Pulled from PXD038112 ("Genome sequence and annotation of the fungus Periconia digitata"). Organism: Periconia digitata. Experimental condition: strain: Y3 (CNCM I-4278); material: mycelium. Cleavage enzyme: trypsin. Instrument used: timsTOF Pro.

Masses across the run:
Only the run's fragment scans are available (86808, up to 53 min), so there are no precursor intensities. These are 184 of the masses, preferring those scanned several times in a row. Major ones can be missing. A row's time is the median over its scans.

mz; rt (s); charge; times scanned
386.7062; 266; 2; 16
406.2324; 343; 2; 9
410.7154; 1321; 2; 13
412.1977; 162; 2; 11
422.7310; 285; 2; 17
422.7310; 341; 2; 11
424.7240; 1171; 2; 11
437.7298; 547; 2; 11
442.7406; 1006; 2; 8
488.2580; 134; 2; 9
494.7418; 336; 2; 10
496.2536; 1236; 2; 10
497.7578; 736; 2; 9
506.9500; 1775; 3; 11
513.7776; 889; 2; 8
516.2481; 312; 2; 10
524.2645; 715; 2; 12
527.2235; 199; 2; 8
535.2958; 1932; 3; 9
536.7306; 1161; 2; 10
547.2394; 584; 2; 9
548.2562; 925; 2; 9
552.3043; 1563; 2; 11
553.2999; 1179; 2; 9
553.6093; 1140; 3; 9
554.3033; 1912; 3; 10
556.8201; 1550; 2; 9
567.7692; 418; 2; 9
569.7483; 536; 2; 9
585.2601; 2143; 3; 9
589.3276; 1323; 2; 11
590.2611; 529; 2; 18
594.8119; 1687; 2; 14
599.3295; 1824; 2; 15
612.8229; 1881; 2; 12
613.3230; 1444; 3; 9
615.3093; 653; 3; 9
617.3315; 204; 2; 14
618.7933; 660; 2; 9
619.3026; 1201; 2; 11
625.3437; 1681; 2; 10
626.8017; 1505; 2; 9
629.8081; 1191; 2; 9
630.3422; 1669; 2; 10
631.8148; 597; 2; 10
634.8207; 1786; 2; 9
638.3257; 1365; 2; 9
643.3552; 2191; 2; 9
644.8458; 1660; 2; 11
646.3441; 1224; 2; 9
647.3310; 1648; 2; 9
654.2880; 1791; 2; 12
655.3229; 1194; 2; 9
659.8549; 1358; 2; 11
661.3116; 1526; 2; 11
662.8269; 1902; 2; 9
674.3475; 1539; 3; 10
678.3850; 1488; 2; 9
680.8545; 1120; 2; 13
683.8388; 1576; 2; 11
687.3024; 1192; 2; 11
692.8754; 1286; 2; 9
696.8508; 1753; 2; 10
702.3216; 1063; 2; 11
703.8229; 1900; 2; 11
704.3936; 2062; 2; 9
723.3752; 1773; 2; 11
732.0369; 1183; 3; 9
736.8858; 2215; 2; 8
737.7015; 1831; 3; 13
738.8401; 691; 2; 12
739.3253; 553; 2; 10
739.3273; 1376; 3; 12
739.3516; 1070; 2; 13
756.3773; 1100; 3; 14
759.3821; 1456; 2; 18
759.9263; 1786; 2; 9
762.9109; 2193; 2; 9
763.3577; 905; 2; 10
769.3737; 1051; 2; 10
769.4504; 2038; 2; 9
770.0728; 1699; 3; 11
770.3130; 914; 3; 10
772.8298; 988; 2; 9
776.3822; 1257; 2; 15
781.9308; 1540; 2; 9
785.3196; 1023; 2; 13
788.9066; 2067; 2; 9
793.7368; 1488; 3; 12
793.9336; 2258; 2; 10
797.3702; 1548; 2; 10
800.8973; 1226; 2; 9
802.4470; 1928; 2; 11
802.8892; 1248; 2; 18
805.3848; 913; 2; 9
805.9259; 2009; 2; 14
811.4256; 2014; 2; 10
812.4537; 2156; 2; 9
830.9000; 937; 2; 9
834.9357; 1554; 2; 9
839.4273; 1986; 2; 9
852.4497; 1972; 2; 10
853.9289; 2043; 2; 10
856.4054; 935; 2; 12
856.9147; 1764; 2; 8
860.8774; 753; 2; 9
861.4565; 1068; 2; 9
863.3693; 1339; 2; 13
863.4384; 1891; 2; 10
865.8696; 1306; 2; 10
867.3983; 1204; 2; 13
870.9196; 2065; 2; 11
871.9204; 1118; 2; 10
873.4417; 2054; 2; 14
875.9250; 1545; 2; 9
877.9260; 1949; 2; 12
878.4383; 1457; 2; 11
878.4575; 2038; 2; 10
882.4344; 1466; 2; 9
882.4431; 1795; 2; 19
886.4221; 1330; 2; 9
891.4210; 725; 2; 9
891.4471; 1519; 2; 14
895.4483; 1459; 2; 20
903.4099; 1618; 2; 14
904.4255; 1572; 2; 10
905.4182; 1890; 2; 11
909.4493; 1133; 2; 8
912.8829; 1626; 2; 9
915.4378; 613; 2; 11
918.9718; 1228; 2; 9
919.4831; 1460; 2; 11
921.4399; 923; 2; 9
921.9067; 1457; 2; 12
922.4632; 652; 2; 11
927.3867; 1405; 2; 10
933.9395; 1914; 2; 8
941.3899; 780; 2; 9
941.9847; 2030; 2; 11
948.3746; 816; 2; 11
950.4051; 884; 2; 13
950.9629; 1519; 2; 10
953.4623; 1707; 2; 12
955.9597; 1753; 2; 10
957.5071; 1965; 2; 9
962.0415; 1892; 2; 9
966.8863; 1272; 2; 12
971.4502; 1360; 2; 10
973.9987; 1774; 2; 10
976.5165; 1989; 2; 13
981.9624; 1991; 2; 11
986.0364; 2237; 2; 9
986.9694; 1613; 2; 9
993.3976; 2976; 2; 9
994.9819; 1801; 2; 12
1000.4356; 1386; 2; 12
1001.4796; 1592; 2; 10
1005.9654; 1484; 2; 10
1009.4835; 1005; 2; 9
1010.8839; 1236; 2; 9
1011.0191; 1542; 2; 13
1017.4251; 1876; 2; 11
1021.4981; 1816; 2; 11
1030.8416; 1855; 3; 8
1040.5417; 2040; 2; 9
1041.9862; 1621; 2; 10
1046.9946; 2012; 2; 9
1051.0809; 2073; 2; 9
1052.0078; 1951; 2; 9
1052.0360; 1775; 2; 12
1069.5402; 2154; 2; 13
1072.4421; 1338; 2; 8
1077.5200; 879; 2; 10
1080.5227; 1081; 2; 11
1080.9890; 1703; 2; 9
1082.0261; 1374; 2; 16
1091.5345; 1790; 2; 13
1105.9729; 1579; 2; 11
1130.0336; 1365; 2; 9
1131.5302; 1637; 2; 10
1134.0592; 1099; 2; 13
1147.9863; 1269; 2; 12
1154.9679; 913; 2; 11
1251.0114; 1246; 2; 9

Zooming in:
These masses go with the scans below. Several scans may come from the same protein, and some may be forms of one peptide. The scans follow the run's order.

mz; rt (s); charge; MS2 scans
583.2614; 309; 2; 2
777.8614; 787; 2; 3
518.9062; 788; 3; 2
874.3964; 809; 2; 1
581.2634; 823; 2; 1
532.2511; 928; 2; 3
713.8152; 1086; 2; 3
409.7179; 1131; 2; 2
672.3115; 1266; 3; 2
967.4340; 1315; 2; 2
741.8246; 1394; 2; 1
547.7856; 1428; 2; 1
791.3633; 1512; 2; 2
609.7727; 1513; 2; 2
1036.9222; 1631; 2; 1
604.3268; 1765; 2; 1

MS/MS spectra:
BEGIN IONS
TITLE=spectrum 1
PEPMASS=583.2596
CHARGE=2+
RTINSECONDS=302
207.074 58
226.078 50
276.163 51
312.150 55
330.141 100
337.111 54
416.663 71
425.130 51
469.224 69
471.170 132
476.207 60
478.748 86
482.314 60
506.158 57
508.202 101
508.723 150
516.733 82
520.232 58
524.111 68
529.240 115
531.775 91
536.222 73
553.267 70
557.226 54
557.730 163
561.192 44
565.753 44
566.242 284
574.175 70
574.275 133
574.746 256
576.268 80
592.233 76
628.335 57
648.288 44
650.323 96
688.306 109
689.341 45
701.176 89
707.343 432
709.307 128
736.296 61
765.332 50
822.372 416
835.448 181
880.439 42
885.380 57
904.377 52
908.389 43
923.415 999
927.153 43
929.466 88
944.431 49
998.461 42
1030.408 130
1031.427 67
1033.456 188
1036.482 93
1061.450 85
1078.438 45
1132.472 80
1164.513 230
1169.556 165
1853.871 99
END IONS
Top hit: NQTDGPNYTR
Confidence: 0.98
Next best: none
Source protein: Protein transport protein SEC31 (PDIGIT_LOCUS12318, A0A9W4XVD1)
Fragment matches:
  276.16 y2
  553.27 y4
  650.32 y5
  707.34 y6
  822.37 y7
  923.42 y8
  689.34 y6-H2O
  1033.46 y9-H2O
  226.08 b2-NH3
  574.75 p-NH3 2+
  476.21 internal-PNYT

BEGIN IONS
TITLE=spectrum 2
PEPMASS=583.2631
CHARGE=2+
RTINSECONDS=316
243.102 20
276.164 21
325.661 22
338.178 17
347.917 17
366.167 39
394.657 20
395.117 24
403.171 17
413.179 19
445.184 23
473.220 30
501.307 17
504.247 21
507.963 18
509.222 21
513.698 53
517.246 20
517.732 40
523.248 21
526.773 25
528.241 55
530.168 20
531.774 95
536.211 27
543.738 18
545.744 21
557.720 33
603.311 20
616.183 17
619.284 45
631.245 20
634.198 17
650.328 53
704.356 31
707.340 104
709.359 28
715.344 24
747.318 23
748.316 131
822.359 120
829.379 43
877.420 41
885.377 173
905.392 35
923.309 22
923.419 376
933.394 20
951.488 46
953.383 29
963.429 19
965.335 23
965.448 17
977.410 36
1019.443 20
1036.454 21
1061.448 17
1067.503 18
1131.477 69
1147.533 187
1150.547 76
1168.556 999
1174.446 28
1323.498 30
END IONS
The same precursor as scan 1 and at about the same time. The peaks in common include scan 1's y2, y5, y6, y7 and y8.
Top hit: NQTDGPNYTR
Confidence: 0.85
Next best: none
Source protein: Protein transport protein SEC31 (PDIGIT_LOCUS12318, A0A9W4XVD1)
Fragment matches:
  276.16 y2
  650.33 y5
  325.66 y5 2+
  707.34 y6
  822.36 y7
  923.42 y8
  243.10 b2
  403.17 y7-NH3 2+
  905.39 y8-H2O
  517.25 y9-H2O 2+
  517.73 y9-NH3 2+

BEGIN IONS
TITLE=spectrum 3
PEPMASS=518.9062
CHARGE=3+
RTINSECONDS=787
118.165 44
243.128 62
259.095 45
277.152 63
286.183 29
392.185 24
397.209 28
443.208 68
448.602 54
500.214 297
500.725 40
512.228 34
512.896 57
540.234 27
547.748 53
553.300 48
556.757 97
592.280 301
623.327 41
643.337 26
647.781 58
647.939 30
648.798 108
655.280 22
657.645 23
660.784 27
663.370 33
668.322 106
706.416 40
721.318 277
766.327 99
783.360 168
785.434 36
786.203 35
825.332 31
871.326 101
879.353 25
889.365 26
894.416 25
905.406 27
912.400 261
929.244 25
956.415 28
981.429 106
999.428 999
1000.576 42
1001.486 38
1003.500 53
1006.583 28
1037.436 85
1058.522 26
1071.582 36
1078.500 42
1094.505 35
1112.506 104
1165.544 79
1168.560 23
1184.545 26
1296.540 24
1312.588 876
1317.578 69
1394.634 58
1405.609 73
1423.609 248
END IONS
Top hit: LEEAISEDDSYRK
Confidence: 0.99
Next best: none
Source protein: Protein transport protein SEC31 (PDIGIT_LOCUS12318, A0A9W4XVD1)
Fragment matches:
  553.30 y4
  277.15 y4 2+
  668.32 y5
  783.36 y6
  392.19 y6 2+
  912.40 y7
  999.43 y8
  500.21 y8 2+
  1112.51 y9
  556.76 y9 2+
  592.28 y10 2+
  1312.59 y11
  721.32 y12 2+
  243.13 b2
  443.21 b4
  643.34 b6
  286.18 y2-NH3
  766.33 y6-NH3
  981.43 y8-H2O
  1094.51 y9-H2O
  547.75 y9-H2O 2+
  1165.54 y10-H2O
  647.78 y11-H2O 2+
  1423.61 y12-H2O
  512.90 p-H2O 3+

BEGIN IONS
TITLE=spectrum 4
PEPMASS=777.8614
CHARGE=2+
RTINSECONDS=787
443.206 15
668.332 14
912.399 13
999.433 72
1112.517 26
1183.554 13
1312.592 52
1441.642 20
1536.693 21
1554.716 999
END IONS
Same neutral mass as scan 3, in a different charge state and at about the same time. Shared peaks include scan 3's b4, y5, y7, y8, y9 and y11.
Top hit: LEEAISEDDSYRK
Confidence: 0.99
Next best: none
Source protein: Protein transport protein SEC31 (PDIGIT_LOCUS12318, A0A9W4XVD1)
Fragment matches:
  668.33 y5
  912.40 y7
  999.43 y8
  1112.52 y9
  1183.55 y10
  1312.59 y11
  1441.64 y12
  443.21 b4
  1554.72 p

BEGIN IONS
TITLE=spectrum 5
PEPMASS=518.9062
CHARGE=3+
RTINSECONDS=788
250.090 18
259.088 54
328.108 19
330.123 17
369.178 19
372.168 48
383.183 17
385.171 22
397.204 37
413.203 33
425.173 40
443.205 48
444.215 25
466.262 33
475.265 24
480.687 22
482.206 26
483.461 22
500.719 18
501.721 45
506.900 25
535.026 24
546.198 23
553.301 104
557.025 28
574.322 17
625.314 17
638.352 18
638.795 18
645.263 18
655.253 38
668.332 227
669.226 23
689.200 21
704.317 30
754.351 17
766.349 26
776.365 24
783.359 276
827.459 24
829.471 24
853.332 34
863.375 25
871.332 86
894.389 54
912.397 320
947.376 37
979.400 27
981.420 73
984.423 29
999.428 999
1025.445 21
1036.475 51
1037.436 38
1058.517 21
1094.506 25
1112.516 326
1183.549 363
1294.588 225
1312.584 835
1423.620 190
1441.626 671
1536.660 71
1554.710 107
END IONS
Same precursor as scan 3 and at about the same time. The peaks in common include scan 3's b4, y4, y5, y6, y7, y8, y9 and y11.
Top hit: LEEAISEDDSYRK
Confidence: 0.99
Next best: none
Source protein: Protein transport protein SEC31 (PDIGIT_LOCUS12318, A0A9W4XVD1)
Fragment matches:
  553.30 y4
  668.33 y5
  783.36 y6
  912.40 y7
  999.43 y8
  1112.52 y9
  1183.55 y10
  1312.58 y11
  1441.63 y12
  372.17 b3
  443.21 b4
  383.18 y6-H2O 2+
  894.39 y7-H2O
  981.42 y8-H2O
  1094.51 y9-H2O
  1294.59 y11-H2O
  1423.62 y12-H2O
  625.31 b6-H2O
  754.35 b7-H2O
  984.42 b9-H2O
  1554.71 p
  259.09 internal-EE

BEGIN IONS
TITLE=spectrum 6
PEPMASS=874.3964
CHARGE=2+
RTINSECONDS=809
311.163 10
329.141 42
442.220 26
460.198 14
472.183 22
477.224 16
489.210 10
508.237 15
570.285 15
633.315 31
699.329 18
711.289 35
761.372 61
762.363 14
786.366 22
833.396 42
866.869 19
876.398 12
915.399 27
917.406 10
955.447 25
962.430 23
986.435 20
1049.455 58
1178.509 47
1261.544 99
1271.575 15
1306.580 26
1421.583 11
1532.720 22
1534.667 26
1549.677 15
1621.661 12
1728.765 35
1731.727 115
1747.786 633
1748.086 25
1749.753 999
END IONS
Top hit: AQELQESEAEGVENSK
Confidence: 0.99
Next best: none
Source protein: Protein transport protein SEC31 (PDIGIT_LOCUS12318, A0A9W4XVD1)
Fragment matches:
  477.22 y4
  633.32 y6
  762.36 y7
  833.40 y8
  962.43 y9
  1049.46 y10
  1178.51 y11
  1306.58 y12
  329.14 b3
  442.22 b4
  570.29 b5
  699.33 b6
  786.37 b7
  915.40 b8
  986.44 b9
  1271.58 b12
  460.20 y4-NH3
  1747.79 p

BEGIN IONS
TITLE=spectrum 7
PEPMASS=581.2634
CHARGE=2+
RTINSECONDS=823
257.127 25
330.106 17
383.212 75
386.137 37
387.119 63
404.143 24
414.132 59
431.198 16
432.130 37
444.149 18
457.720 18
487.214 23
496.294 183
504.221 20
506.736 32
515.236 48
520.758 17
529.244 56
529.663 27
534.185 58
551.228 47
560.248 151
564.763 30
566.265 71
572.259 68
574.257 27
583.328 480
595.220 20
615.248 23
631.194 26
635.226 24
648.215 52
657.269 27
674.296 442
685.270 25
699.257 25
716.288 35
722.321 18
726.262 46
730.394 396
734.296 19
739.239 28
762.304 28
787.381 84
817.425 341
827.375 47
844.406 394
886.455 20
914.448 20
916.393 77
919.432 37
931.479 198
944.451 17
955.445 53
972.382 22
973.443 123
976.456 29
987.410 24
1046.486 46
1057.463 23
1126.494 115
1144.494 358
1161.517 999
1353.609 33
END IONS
Top hit: DDNSFSIHAR
Confidence: 0.99
Next best: none
Source protein: Protein transport protein SEC31 (PDIGIT_LOCUS12318, A0A9W4XVD1)
Fragment matches:
  383.21 y3
  496.29 y4
  583.33 y5
  730.39 y6
  817.43 y7
  931.48 y8
  1046.49 y9
  432.13 b4
  987.41 b9
  914.45 y8-NH3
  457.72 y8-NH3 2+
  515.24 y9-NH3 2+
  648.22 b6-H2O
  572.26 p-H2O 2+
  1161.52 p
Likely co-fragmented peptide: GMEGLNGC[+57.0215]APR (2+, m/z 581.26): y6 674.30, y7 787.38, y8 844.41, y9 973.44

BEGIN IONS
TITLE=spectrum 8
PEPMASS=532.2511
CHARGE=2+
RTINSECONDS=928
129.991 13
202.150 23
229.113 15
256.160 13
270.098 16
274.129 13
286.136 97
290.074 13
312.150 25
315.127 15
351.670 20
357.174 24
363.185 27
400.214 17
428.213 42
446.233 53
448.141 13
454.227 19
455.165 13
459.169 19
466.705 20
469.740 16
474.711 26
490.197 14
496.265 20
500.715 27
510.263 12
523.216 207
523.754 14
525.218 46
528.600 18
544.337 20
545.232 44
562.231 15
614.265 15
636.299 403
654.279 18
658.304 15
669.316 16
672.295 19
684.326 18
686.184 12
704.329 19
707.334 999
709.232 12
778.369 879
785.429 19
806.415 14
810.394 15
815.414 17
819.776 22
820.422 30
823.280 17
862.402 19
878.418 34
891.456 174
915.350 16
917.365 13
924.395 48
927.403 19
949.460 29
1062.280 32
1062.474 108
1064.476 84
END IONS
Top hit: GDLAAIC[+57.0215]ESK
Confidence: 0.99
Next best: none
Source protein: Protein transport protein SEC31 (PDIGIT_LOCUS12318, A0A9W4XVD1)
Fragment matches:
  363.19 y3
  523.22 y4
  636.30 y5
  707.33 y6
  778.37 y7
  891.46 y8
  446.23 y8 2+
  286.14 b3
  357.17 b4
  428.21 b5
  400.21 a5
  490.20 internal-IC[+57.0215]ES

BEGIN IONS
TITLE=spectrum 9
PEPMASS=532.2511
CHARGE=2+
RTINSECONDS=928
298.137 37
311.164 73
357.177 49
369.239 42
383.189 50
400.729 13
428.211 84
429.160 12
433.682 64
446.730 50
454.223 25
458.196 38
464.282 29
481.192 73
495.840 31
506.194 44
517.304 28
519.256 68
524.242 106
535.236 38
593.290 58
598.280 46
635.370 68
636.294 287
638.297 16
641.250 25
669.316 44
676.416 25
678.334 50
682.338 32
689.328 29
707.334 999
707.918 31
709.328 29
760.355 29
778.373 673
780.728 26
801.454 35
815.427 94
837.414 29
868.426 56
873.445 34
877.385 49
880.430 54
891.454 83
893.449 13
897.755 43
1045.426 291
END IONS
The same precursor as scan 8 and at about the same time. Recurring here: scan 8's b4, b5, y5, y6, y7 and y8.
Top hit: GDLAAIC[+57.0215]ESK
Confidence: 0.90
Next best: none
Source protein: Protein transport protein SEC31 (PDIGIT_LOCUS12318, A0A9W4XVD1)
Fragment matches:
  636.29 y5
  707.33 y6
  778.37 y7
  891.45 y8
  357.18 b4
  428.21 b5
  506.19 y4-NH3
  689.33 y6-H2O
  760.36 y7-H2O
  873.45 y8-H2O

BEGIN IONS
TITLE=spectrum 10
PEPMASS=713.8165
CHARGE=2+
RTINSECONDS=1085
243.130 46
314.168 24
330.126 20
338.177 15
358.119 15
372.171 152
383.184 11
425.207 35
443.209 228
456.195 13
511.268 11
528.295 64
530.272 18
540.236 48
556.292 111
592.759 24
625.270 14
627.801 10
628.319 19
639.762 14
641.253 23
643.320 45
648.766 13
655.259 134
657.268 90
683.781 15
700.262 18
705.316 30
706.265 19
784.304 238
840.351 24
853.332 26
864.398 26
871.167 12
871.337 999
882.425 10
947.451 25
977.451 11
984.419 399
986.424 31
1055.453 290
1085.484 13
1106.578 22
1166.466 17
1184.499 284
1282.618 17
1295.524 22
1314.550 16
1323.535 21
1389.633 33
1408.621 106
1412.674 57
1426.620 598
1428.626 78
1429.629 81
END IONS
Compared with scan 3, this peptide measures about 128.08 Da lighter. Recurring here: scan 3's b2 and b4. Shifted by that mass: that scan's y5 to 540.24 (y4 here), y7 to 784.30 (y6 here), y8 to 871.34 (y7 here), y9 to 984.42 (y8 here), y11 to 1184.50 (y10 here).
Top hit: LEEAISEDDSYR
Confidence: 0.99
Next best: none
Source protein: Protein transport protein SEC31 (PDIGIT_LOCUS12318, A0A9W4XVD1)
Fragment matches:
  338.18 y2
  425.21 y3
  540.24 y4
  655.26 y5
  784.30 y6
  871.34 y7
  984.42 y8
  1055.45 y9
  1184.50 y10
  592.76 y10 2+
  657.27 y11 2+
  243.13 b2
  372.17 b3
  443.21 b4
  556.29 b5
  643.32 b6
  853.33 y7-H2O
  1166.47 y10-H2O
  1295.52 y11-H2O
  648.77 y11-NH3 2+
  528.30 a5
  705.32 p-NH3 2+
  1426.62 p
  314.17 internal-EAI
  330.13 internal-EEA

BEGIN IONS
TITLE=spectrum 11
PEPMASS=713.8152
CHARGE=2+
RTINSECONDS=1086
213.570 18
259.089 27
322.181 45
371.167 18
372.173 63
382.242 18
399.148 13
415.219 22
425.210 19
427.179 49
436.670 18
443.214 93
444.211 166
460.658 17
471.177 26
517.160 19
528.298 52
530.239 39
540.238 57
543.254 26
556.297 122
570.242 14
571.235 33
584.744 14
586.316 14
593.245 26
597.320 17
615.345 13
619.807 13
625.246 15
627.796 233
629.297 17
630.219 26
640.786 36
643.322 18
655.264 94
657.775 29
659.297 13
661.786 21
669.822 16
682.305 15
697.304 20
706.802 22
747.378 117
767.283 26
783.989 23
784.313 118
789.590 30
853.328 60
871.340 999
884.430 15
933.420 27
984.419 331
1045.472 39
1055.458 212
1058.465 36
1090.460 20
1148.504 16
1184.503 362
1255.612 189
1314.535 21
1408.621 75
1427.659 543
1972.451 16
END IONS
Same precursor as scan 10 and at about the same time. The peaks in common include that scan's y3, y4, y5, y6, y7, y8, y9 and y10.
Top hit: LEEAISEDDSYR
Confidence: 0.99
Next best: none
Source protein: Protein transport protein SEC31 (PDIGIT_LOCUS12318, A0A9W4XVD1)
Fragment matches:
  425.21 y3
  540.24 y4
  655.26 y5
  784.31 y6
  871.34 y7
  984.42 y8
  1055.46 y9
  1184.50 y10
  372.17 b3
  443.21 b4
  556.30 b5
  643.32 b6
  767.28 y6-NH3
  853.33 y7-H2O
  415.22 a4
  528.30 a5
  259.09 internal-EE

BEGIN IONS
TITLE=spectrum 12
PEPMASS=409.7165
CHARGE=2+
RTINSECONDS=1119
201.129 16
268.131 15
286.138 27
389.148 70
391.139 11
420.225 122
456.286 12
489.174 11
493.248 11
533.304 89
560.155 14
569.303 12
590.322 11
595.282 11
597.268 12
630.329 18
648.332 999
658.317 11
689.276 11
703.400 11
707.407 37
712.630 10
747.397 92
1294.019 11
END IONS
Top hit: AVDIC[+57.0215]LK
Confidence: 0.90
Next best: none
Source protein: Protein transport protein SEC31 (PDIGIT_LOCUS12318, A0A9W4XVD1)
Fragment matches:
  420.23 y3
  533.30 y4
  648.33 y5
  747.40 y6
  286.14 b3
  630.33 y5-H2O
  268.13 b3-H2O
  389.15 internal-DIC[+57.0215]

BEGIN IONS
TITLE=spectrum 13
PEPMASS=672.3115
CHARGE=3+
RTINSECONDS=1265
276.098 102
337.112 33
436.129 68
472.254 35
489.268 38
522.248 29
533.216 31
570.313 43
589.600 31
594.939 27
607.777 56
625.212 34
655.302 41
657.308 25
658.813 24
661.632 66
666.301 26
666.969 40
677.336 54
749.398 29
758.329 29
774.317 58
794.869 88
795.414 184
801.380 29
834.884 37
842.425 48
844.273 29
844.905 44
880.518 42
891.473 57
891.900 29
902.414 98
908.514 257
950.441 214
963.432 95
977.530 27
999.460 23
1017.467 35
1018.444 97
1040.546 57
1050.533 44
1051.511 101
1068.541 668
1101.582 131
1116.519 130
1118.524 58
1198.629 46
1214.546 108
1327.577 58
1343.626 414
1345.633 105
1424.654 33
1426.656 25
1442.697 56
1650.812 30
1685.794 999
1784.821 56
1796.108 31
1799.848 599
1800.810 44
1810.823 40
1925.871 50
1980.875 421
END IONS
Top hit: TNNPFQVYTGSESEADKK
Confidence: 0.90
Next best: none
Source protein: Protein transport protein SEC31 (PDIGIT_LOCUS12318, A0A9W4XVD1)
Fragment matches:
  677.34 y6
  950.44 y9
  1051.51 y10
  1214.55 y11
  607.78 y11 2+
  657.31 y12 2+
  794.87 y14 2+
  1685.79 y15
  1799.85 y16
  801.38 b7
  1424.65 y13-NH3
  834.88 y15-NH3 2+
  891.90 y16-NH3 2+
  666.30 p-H2O 3+
  472.25 internal-PFQV

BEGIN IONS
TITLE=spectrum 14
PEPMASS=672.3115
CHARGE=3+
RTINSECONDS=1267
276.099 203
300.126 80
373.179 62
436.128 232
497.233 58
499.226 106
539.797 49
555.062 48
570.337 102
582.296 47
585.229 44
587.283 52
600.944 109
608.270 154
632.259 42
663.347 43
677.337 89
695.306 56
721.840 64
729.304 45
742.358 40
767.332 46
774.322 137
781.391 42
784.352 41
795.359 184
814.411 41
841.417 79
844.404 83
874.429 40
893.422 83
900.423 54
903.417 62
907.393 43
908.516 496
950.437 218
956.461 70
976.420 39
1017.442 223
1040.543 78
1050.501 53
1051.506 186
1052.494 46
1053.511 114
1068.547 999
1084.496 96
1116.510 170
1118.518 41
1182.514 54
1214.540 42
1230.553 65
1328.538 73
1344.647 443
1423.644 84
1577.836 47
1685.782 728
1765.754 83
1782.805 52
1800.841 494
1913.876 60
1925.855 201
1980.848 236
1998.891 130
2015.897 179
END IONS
Same precursor as scan 13 and at about the same time. Shared peaks include scan 13's y6, y9, y10, y11 and y15.
Top hit: TNNPFQVYTGSESEADKK
Confidence: 0.90
Next best: none
Source protein: Protein transport protein SEC31 (PDIGIT_LOCUS12318, A0A9W4XVD1)
Fragment matches:
  677.34 y6
  893.42 y8
  950.44 y9
  1051.51 y10
  1214.54 y11
  1685.78 y15
  900.42 y16 2+
  1913.88 y17
  1423.64 y13-H2O
  1782.81 y16-NH3
  784.35 b7-NH3

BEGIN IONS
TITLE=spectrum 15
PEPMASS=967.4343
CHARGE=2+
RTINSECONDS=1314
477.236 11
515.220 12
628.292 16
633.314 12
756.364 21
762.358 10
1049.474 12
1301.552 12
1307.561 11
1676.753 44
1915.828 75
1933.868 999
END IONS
Against scan 6, the neutral mass is about 186.08 Da heavier. The peaks in common include scan 6's y4, y6, y7 and y10. Shifted by that mass: scan 6's b3 to 515.22 (b4 here), b5 to 756.36 (b6 here).
Top hit: WAQELQESEAEGVENSK
Confidence: 0.90
Next best: none
Source protein: Protein transport protein SEC31 (PDIGIT_LOCUS12318, A0A9W4XVD1)
Fragment matches:
  477.24 y4
  633.31 y6
  762.36 y7
  1049.47 y10
  1676.75 y15
  515.22 b4
  756.36 b6
  1301.55 b11
  1933.87 p

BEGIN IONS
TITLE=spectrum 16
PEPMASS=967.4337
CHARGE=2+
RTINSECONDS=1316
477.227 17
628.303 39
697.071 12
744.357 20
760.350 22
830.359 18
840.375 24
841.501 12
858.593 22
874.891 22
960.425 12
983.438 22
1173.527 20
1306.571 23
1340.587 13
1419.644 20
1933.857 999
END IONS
Relative to scan 6, the neutral mass is about 186.07 Da heavier. Recurring here: that scan's y4 and y12. Moved by the same mass: that scan's b4 to 628.30 (b5 here).
Top hit: WAQELQESEAEGVENSK
Confidence: 0.60
Next best: none
Source protein: Protein transport protein SEC31 (PDIGIT_LOCUS12318, A0A9W4XVD1), if the peptide is right
Fragment matches:
  477.23 y4
  1306.57 y12
  1419.64 y13
  628.30 b5
  744.36 y7-H2O
  830.36 y15-NH3 2+
  1340.59 b12-H2O

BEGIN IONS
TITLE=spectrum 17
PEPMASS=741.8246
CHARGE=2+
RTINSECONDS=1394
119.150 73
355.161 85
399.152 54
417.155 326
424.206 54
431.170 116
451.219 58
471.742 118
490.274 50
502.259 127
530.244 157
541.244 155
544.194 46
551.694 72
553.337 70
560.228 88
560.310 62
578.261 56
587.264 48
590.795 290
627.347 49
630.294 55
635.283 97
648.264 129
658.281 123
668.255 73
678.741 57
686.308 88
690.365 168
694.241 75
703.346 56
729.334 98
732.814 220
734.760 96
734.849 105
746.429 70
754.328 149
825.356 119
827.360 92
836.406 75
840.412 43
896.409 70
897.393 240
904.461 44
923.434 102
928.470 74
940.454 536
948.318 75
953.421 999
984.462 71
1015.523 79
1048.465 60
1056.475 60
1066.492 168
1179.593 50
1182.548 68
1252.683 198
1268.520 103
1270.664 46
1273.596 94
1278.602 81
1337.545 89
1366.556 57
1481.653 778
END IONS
Top hit: VDSDIGAASEEFDK
Confidence: 0.75
Next best: none
Source protein: Protein transport protein SEC31 (PDIGIT_LOCUS12318, A0A9W4XVD1), if the peptide is right
Fragment matches:
  754.33 y6
  825.36 y7
  896.41 y8
  953.42 y9
  1066.49 y10
  417.16 b4
  530.24 b5
  587.26 b6
  729.33 b8
  1366.56 y13-NH3
  399.15 b4-H2O
  732.81 p-H2O 2+

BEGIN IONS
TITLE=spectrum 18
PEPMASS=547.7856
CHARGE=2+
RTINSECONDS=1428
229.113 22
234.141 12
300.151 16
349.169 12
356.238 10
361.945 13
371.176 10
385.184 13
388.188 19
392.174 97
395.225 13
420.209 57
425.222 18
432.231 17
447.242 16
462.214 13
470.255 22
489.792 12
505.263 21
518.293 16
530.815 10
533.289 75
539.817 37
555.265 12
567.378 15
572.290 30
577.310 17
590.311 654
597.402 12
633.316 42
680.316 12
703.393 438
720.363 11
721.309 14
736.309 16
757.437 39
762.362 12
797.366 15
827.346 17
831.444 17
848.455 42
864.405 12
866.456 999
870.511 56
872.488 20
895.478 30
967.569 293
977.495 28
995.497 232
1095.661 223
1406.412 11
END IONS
Top hit: VEYLGLADSK
Confidence: 0.99
Next best: none
Source protein: Protein transport protein SEC31 (PDIGIT_LOCUS12318, A0A9W4XVD1)
Fragment matches:
  234.14 y2
  349.17 y3
  420.21 y4
  533.29 y5
  590.31 y6
  703.39 y7
  866.46 y8
  995.50 y9
  505.26 b4
  425.22 y8-NH3 2+
  977.50 y9-H2O
  300.15 internal-LAD

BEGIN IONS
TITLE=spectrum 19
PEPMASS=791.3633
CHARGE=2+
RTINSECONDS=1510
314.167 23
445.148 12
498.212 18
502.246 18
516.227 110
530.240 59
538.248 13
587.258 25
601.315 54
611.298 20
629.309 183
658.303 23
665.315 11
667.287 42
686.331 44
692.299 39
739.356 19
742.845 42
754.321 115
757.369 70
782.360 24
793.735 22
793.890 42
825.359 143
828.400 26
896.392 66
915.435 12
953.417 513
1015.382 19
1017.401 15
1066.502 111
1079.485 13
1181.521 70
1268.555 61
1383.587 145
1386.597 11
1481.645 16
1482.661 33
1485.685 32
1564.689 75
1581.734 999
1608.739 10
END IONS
Top hit: VVDSDIGAASEEFDK
Confidence: 0.99
Next best: none
Source protein: Protein transport protein SEC31 (PDIGIT_LOCUS12318, A0A9W4XVD1)
Fragment matches:
  538.25 y4
  667.29 y5
  754.32 y6
  825.36 y7
  896.39 y8
  953.42 y9
  1066.50 y10
  1181.52 y11
  1268.56 y12
  1383.59 y13
  692.30 y13 2+
  1482.66 y14
  314.17 b3
  516.23 b5
  629.31 b6
  686.33 b7
  757.37 b8
  828.40 b9
  915.44 b10
  498.21 b5-H2O
  611.30 b6-H2O
  739.36 b8-H2O
  601.32 a6
  782.36 p-H2O 2+

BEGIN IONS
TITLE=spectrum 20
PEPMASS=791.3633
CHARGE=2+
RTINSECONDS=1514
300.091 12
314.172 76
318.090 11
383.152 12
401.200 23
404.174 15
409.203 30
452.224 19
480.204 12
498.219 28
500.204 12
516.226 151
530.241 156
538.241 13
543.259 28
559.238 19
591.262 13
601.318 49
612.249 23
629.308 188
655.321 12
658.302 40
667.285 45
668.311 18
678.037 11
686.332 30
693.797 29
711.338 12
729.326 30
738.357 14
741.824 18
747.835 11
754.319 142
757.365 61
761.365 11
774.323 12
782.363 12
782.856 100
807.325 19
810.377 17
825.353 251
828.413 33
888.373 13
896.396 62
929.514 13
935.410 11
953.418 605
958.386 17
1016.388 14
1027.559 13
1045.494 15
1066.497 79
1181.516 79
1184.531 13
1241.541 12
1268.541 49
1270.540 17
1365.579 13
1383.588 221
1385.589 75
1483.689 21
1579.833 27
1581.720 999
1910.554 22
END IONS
The same precursor as scan 19 and at about the same time. Recurring here: scan 19's y6, y7, y8, y9, y10, y11, y12 and y13.
Top hit: VVDSDIGAASEEFDK
Confidence: 0.99
Next best: none
Source protein: Protein transport protein SEC31 (PDIGIT_LOCUS12318, A0A9W4XVD1)
Fragment matches:
  409.20 y3
  538.24 y4
  667.29 y5
  754.32 y6
  825.35 y7
  896.40 y8
  953.42 y9
  1066.50 y10
  1181.52 y11
  591.26 y11 2+
  1268.54 y12
  1383.59 y13
  741.82 y14 2+
  314.17 b3
  401.20 b4
  516.23 b5
  629.31 b6
  686.33 b7
  757.37 b8
  828.41 b9
  404.17 y7-H2O 2+
  935.41 y9-H2O
  1365.58 y13-H2O
  498.22 b5-H2O
  668.31 b7-H2O
  810.38 b9-H2O
  601.32 a6
  782.36 p-H2O 2+
  782.86 p-NH3 2+
  1581.72 p
  318.09 internal-DSD

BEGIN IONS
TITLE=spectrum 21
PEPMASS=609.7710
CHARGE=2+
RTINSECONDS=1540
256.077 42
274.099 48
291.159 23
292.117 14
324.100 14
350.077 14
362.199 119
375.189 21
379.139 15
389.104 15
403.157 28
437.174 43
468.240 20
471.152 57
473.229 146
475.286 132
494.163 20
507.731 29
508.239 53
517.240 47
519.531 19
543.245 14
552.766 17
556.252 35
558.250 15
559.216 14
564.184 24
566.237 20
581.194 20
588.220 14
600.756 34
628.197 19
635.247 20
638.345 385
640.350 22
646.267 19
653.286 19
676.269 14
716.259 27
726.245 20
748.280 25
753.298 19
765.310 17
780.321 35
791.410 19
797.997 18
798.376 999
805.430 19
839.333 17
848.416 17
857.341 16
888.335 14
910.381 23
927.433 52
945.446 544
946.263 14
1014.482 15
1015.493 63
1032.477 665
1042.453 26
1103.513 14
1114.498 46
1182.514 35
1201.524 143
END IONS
Top hit: DASFC[+57.0215]YLAGSK
Confidence: 0.99
Next best: none
Source protein: Protein transport protein SEC31 (PDIGIT_LOCUS12318, A0A9W4XVD1)
Fragment matches:
  291.16 y3
  362.20 y4
  475.29 y5
  638.35 y6
  798.38 y7
  945.45 y8
  473.23 y8 2+
  1032.48 y9
  1103.51 y10
  274.10 b3
  581.19 b5
  857.34 b7
  927.43 y8-H2O
  1014.48 y9-H2O
  507.73 y9-H2O 2+
  508.24 y9-NH3 2+
  543.25 y10-H2O 2+
  403.16 b4-H2O
  726.25 b6-H2O
  839.33 b7-H2O
  910.38 b8-H2O
  600.76 p-H2O 2+
  324.10 internal-C[+57.0215]Y

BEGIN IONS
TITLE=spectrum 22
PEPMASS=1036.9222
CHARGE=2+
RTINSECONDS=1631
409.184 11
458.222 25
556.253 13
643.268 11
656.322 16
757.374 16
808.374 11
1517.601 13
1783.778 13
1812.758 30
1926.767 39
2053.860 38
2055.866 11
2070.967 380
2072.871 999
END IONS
Top hit: KEAEPTTEDGDEGASFFDQ
Confidence: 0.90
Next best: none
Source protein: Protein transport protein SEC31 (PDIGIT_LOCUS12318, A0A9W4XVD1)
Fragment matches:
  643.27 y5
  458.22 b4
  656.32 b6
  757.37 b7
  1517.60 b15
  1926.77 b18

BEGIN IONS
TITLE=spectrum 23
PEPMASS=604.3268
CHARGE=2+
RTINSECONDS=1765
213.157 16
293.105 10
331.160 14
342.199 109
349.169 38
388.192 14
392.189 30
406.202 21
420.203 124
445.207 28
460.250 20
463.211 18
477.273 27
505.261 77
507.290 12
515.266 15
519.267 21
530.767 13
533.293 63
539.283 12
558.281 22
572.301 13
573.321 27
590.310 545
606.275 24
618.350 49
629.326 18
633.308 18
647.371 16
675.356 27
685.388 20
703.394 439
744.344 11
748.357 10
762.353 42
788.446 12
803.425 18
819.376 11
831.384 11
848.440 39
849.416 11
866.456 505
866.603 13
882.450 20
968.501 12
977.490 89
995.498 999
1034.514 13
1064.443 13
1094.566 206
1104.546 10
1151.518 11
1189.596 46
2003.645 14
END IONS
Compared with scan 18, the neutral mass is about 113.08 Da heavier. The peaks in common include that scan's y3, y4, y5, y6, y7, y8 and y9. Shifted by that mass: scan 18's b4 to 618.35 (b5 here).
Top hit: LVEYLGLADSK
Confidence: 0.99
Next best: none
Source protein: Protein transport protein SEC31 (PDIGIT_LOCUS12318, A0A9W4XVD1)
Fragment matches:
  349.17 y3
  420.20 y4
  533.29 y5
  590.31 y6
  703.39 y7
  866.46 y8
  995.50 y9
  1094.57 y10
  213.16 b2
  342.20 b3
  505.26 b4
  618.35 b5
  788.45 b7
  331.16 y3-H2O
  572.30 y6-H2O
  685.39 y7-H2O
  848.44 y8-H2O
  977.49 y9-H2O

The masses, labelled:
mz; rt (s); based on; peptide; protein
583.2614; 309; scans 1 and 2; NQTDGPNYTR; Protein transport protein SEC31 (A0A9W4XVD1)
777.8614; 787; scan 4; LEEAISEDDSYRK; Protein transport protein SEC31 (A0A9W4XVD1)
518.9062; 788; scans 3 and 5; LEEAISEDDSYRK; Protein transport protein SEC31 (A0A9W4XVD1)
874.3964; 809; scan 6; AQELQESEAEGVENSK; Protein transport protein SEC31 (A0A9W4XVD1)
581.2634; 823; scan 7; DDNSFSIHAR; Protein transport protein SEC31 (A0A9W4XVD1)
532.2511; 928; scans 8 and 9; GDLAAIC[+57.0215]ESK; Protein transport protein SEC31 (A0A9W4XVD1)
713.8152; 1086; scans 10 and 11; LEEAISEDDSYR; Protein transport protein SEC31 (A0A9W4XVD1)
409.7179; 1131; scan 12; AVDIC[+57.0215]LK; Protein transport protein SEC31 (A0A9W4XVD1)
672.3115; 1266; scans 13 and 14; TNNPFQVYTGSESEADKK; Protein transport protein SEC31 (A0A9W4XVD1)
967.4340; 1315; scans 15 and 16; WAQELQESEAEGVENSK; Protein transport protein SEC31 (A0A9W4XVD1)
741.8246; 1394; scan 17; VDSDIGAASEEFDK (uncertain); Protein transport protein SEC31 (A0A9W4XVD1), if the peptide is right
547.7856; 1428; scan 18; VEYLGLADSK; Protein transport protein SEC31 (A0A9W4XVD1)
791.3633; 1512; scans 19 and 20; VVDSDIGAASEEFDK; Protein transport protein SEC31 (A0A9W4XVD1)
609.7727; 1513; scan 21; DASFC[+57.0215]YLAGSK; Protein transport protein SEC31 (A0A9W4XVD1)
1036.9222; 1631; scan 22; KEAEPTTEDGDEGASFFDQ; Protein transport protein SEC31 (A0A9W4XVD1)
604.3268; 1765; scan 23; LVEYLGLADSK; Protein transport protein SEC31 (A0A9W4XVD1)

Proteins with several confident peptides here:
- Scans 1, 2, 3, 4, 5, 6, 7, 8, 9, 10, 11, 12, 13, 14, 15, 18, 19, 20, 21, 22 and 23: 14 peptides of Protein transport protein SEC31 (PDIGIT_LOCUS12318, A0A9W4XVD1). These scans cover residues 407-421, 426-435, 463-473, 481-499, 518-535, 548-554, 583-592, 641-664 and 672-698 of its 1232 residues. Scans 16 and 17 may belong here too.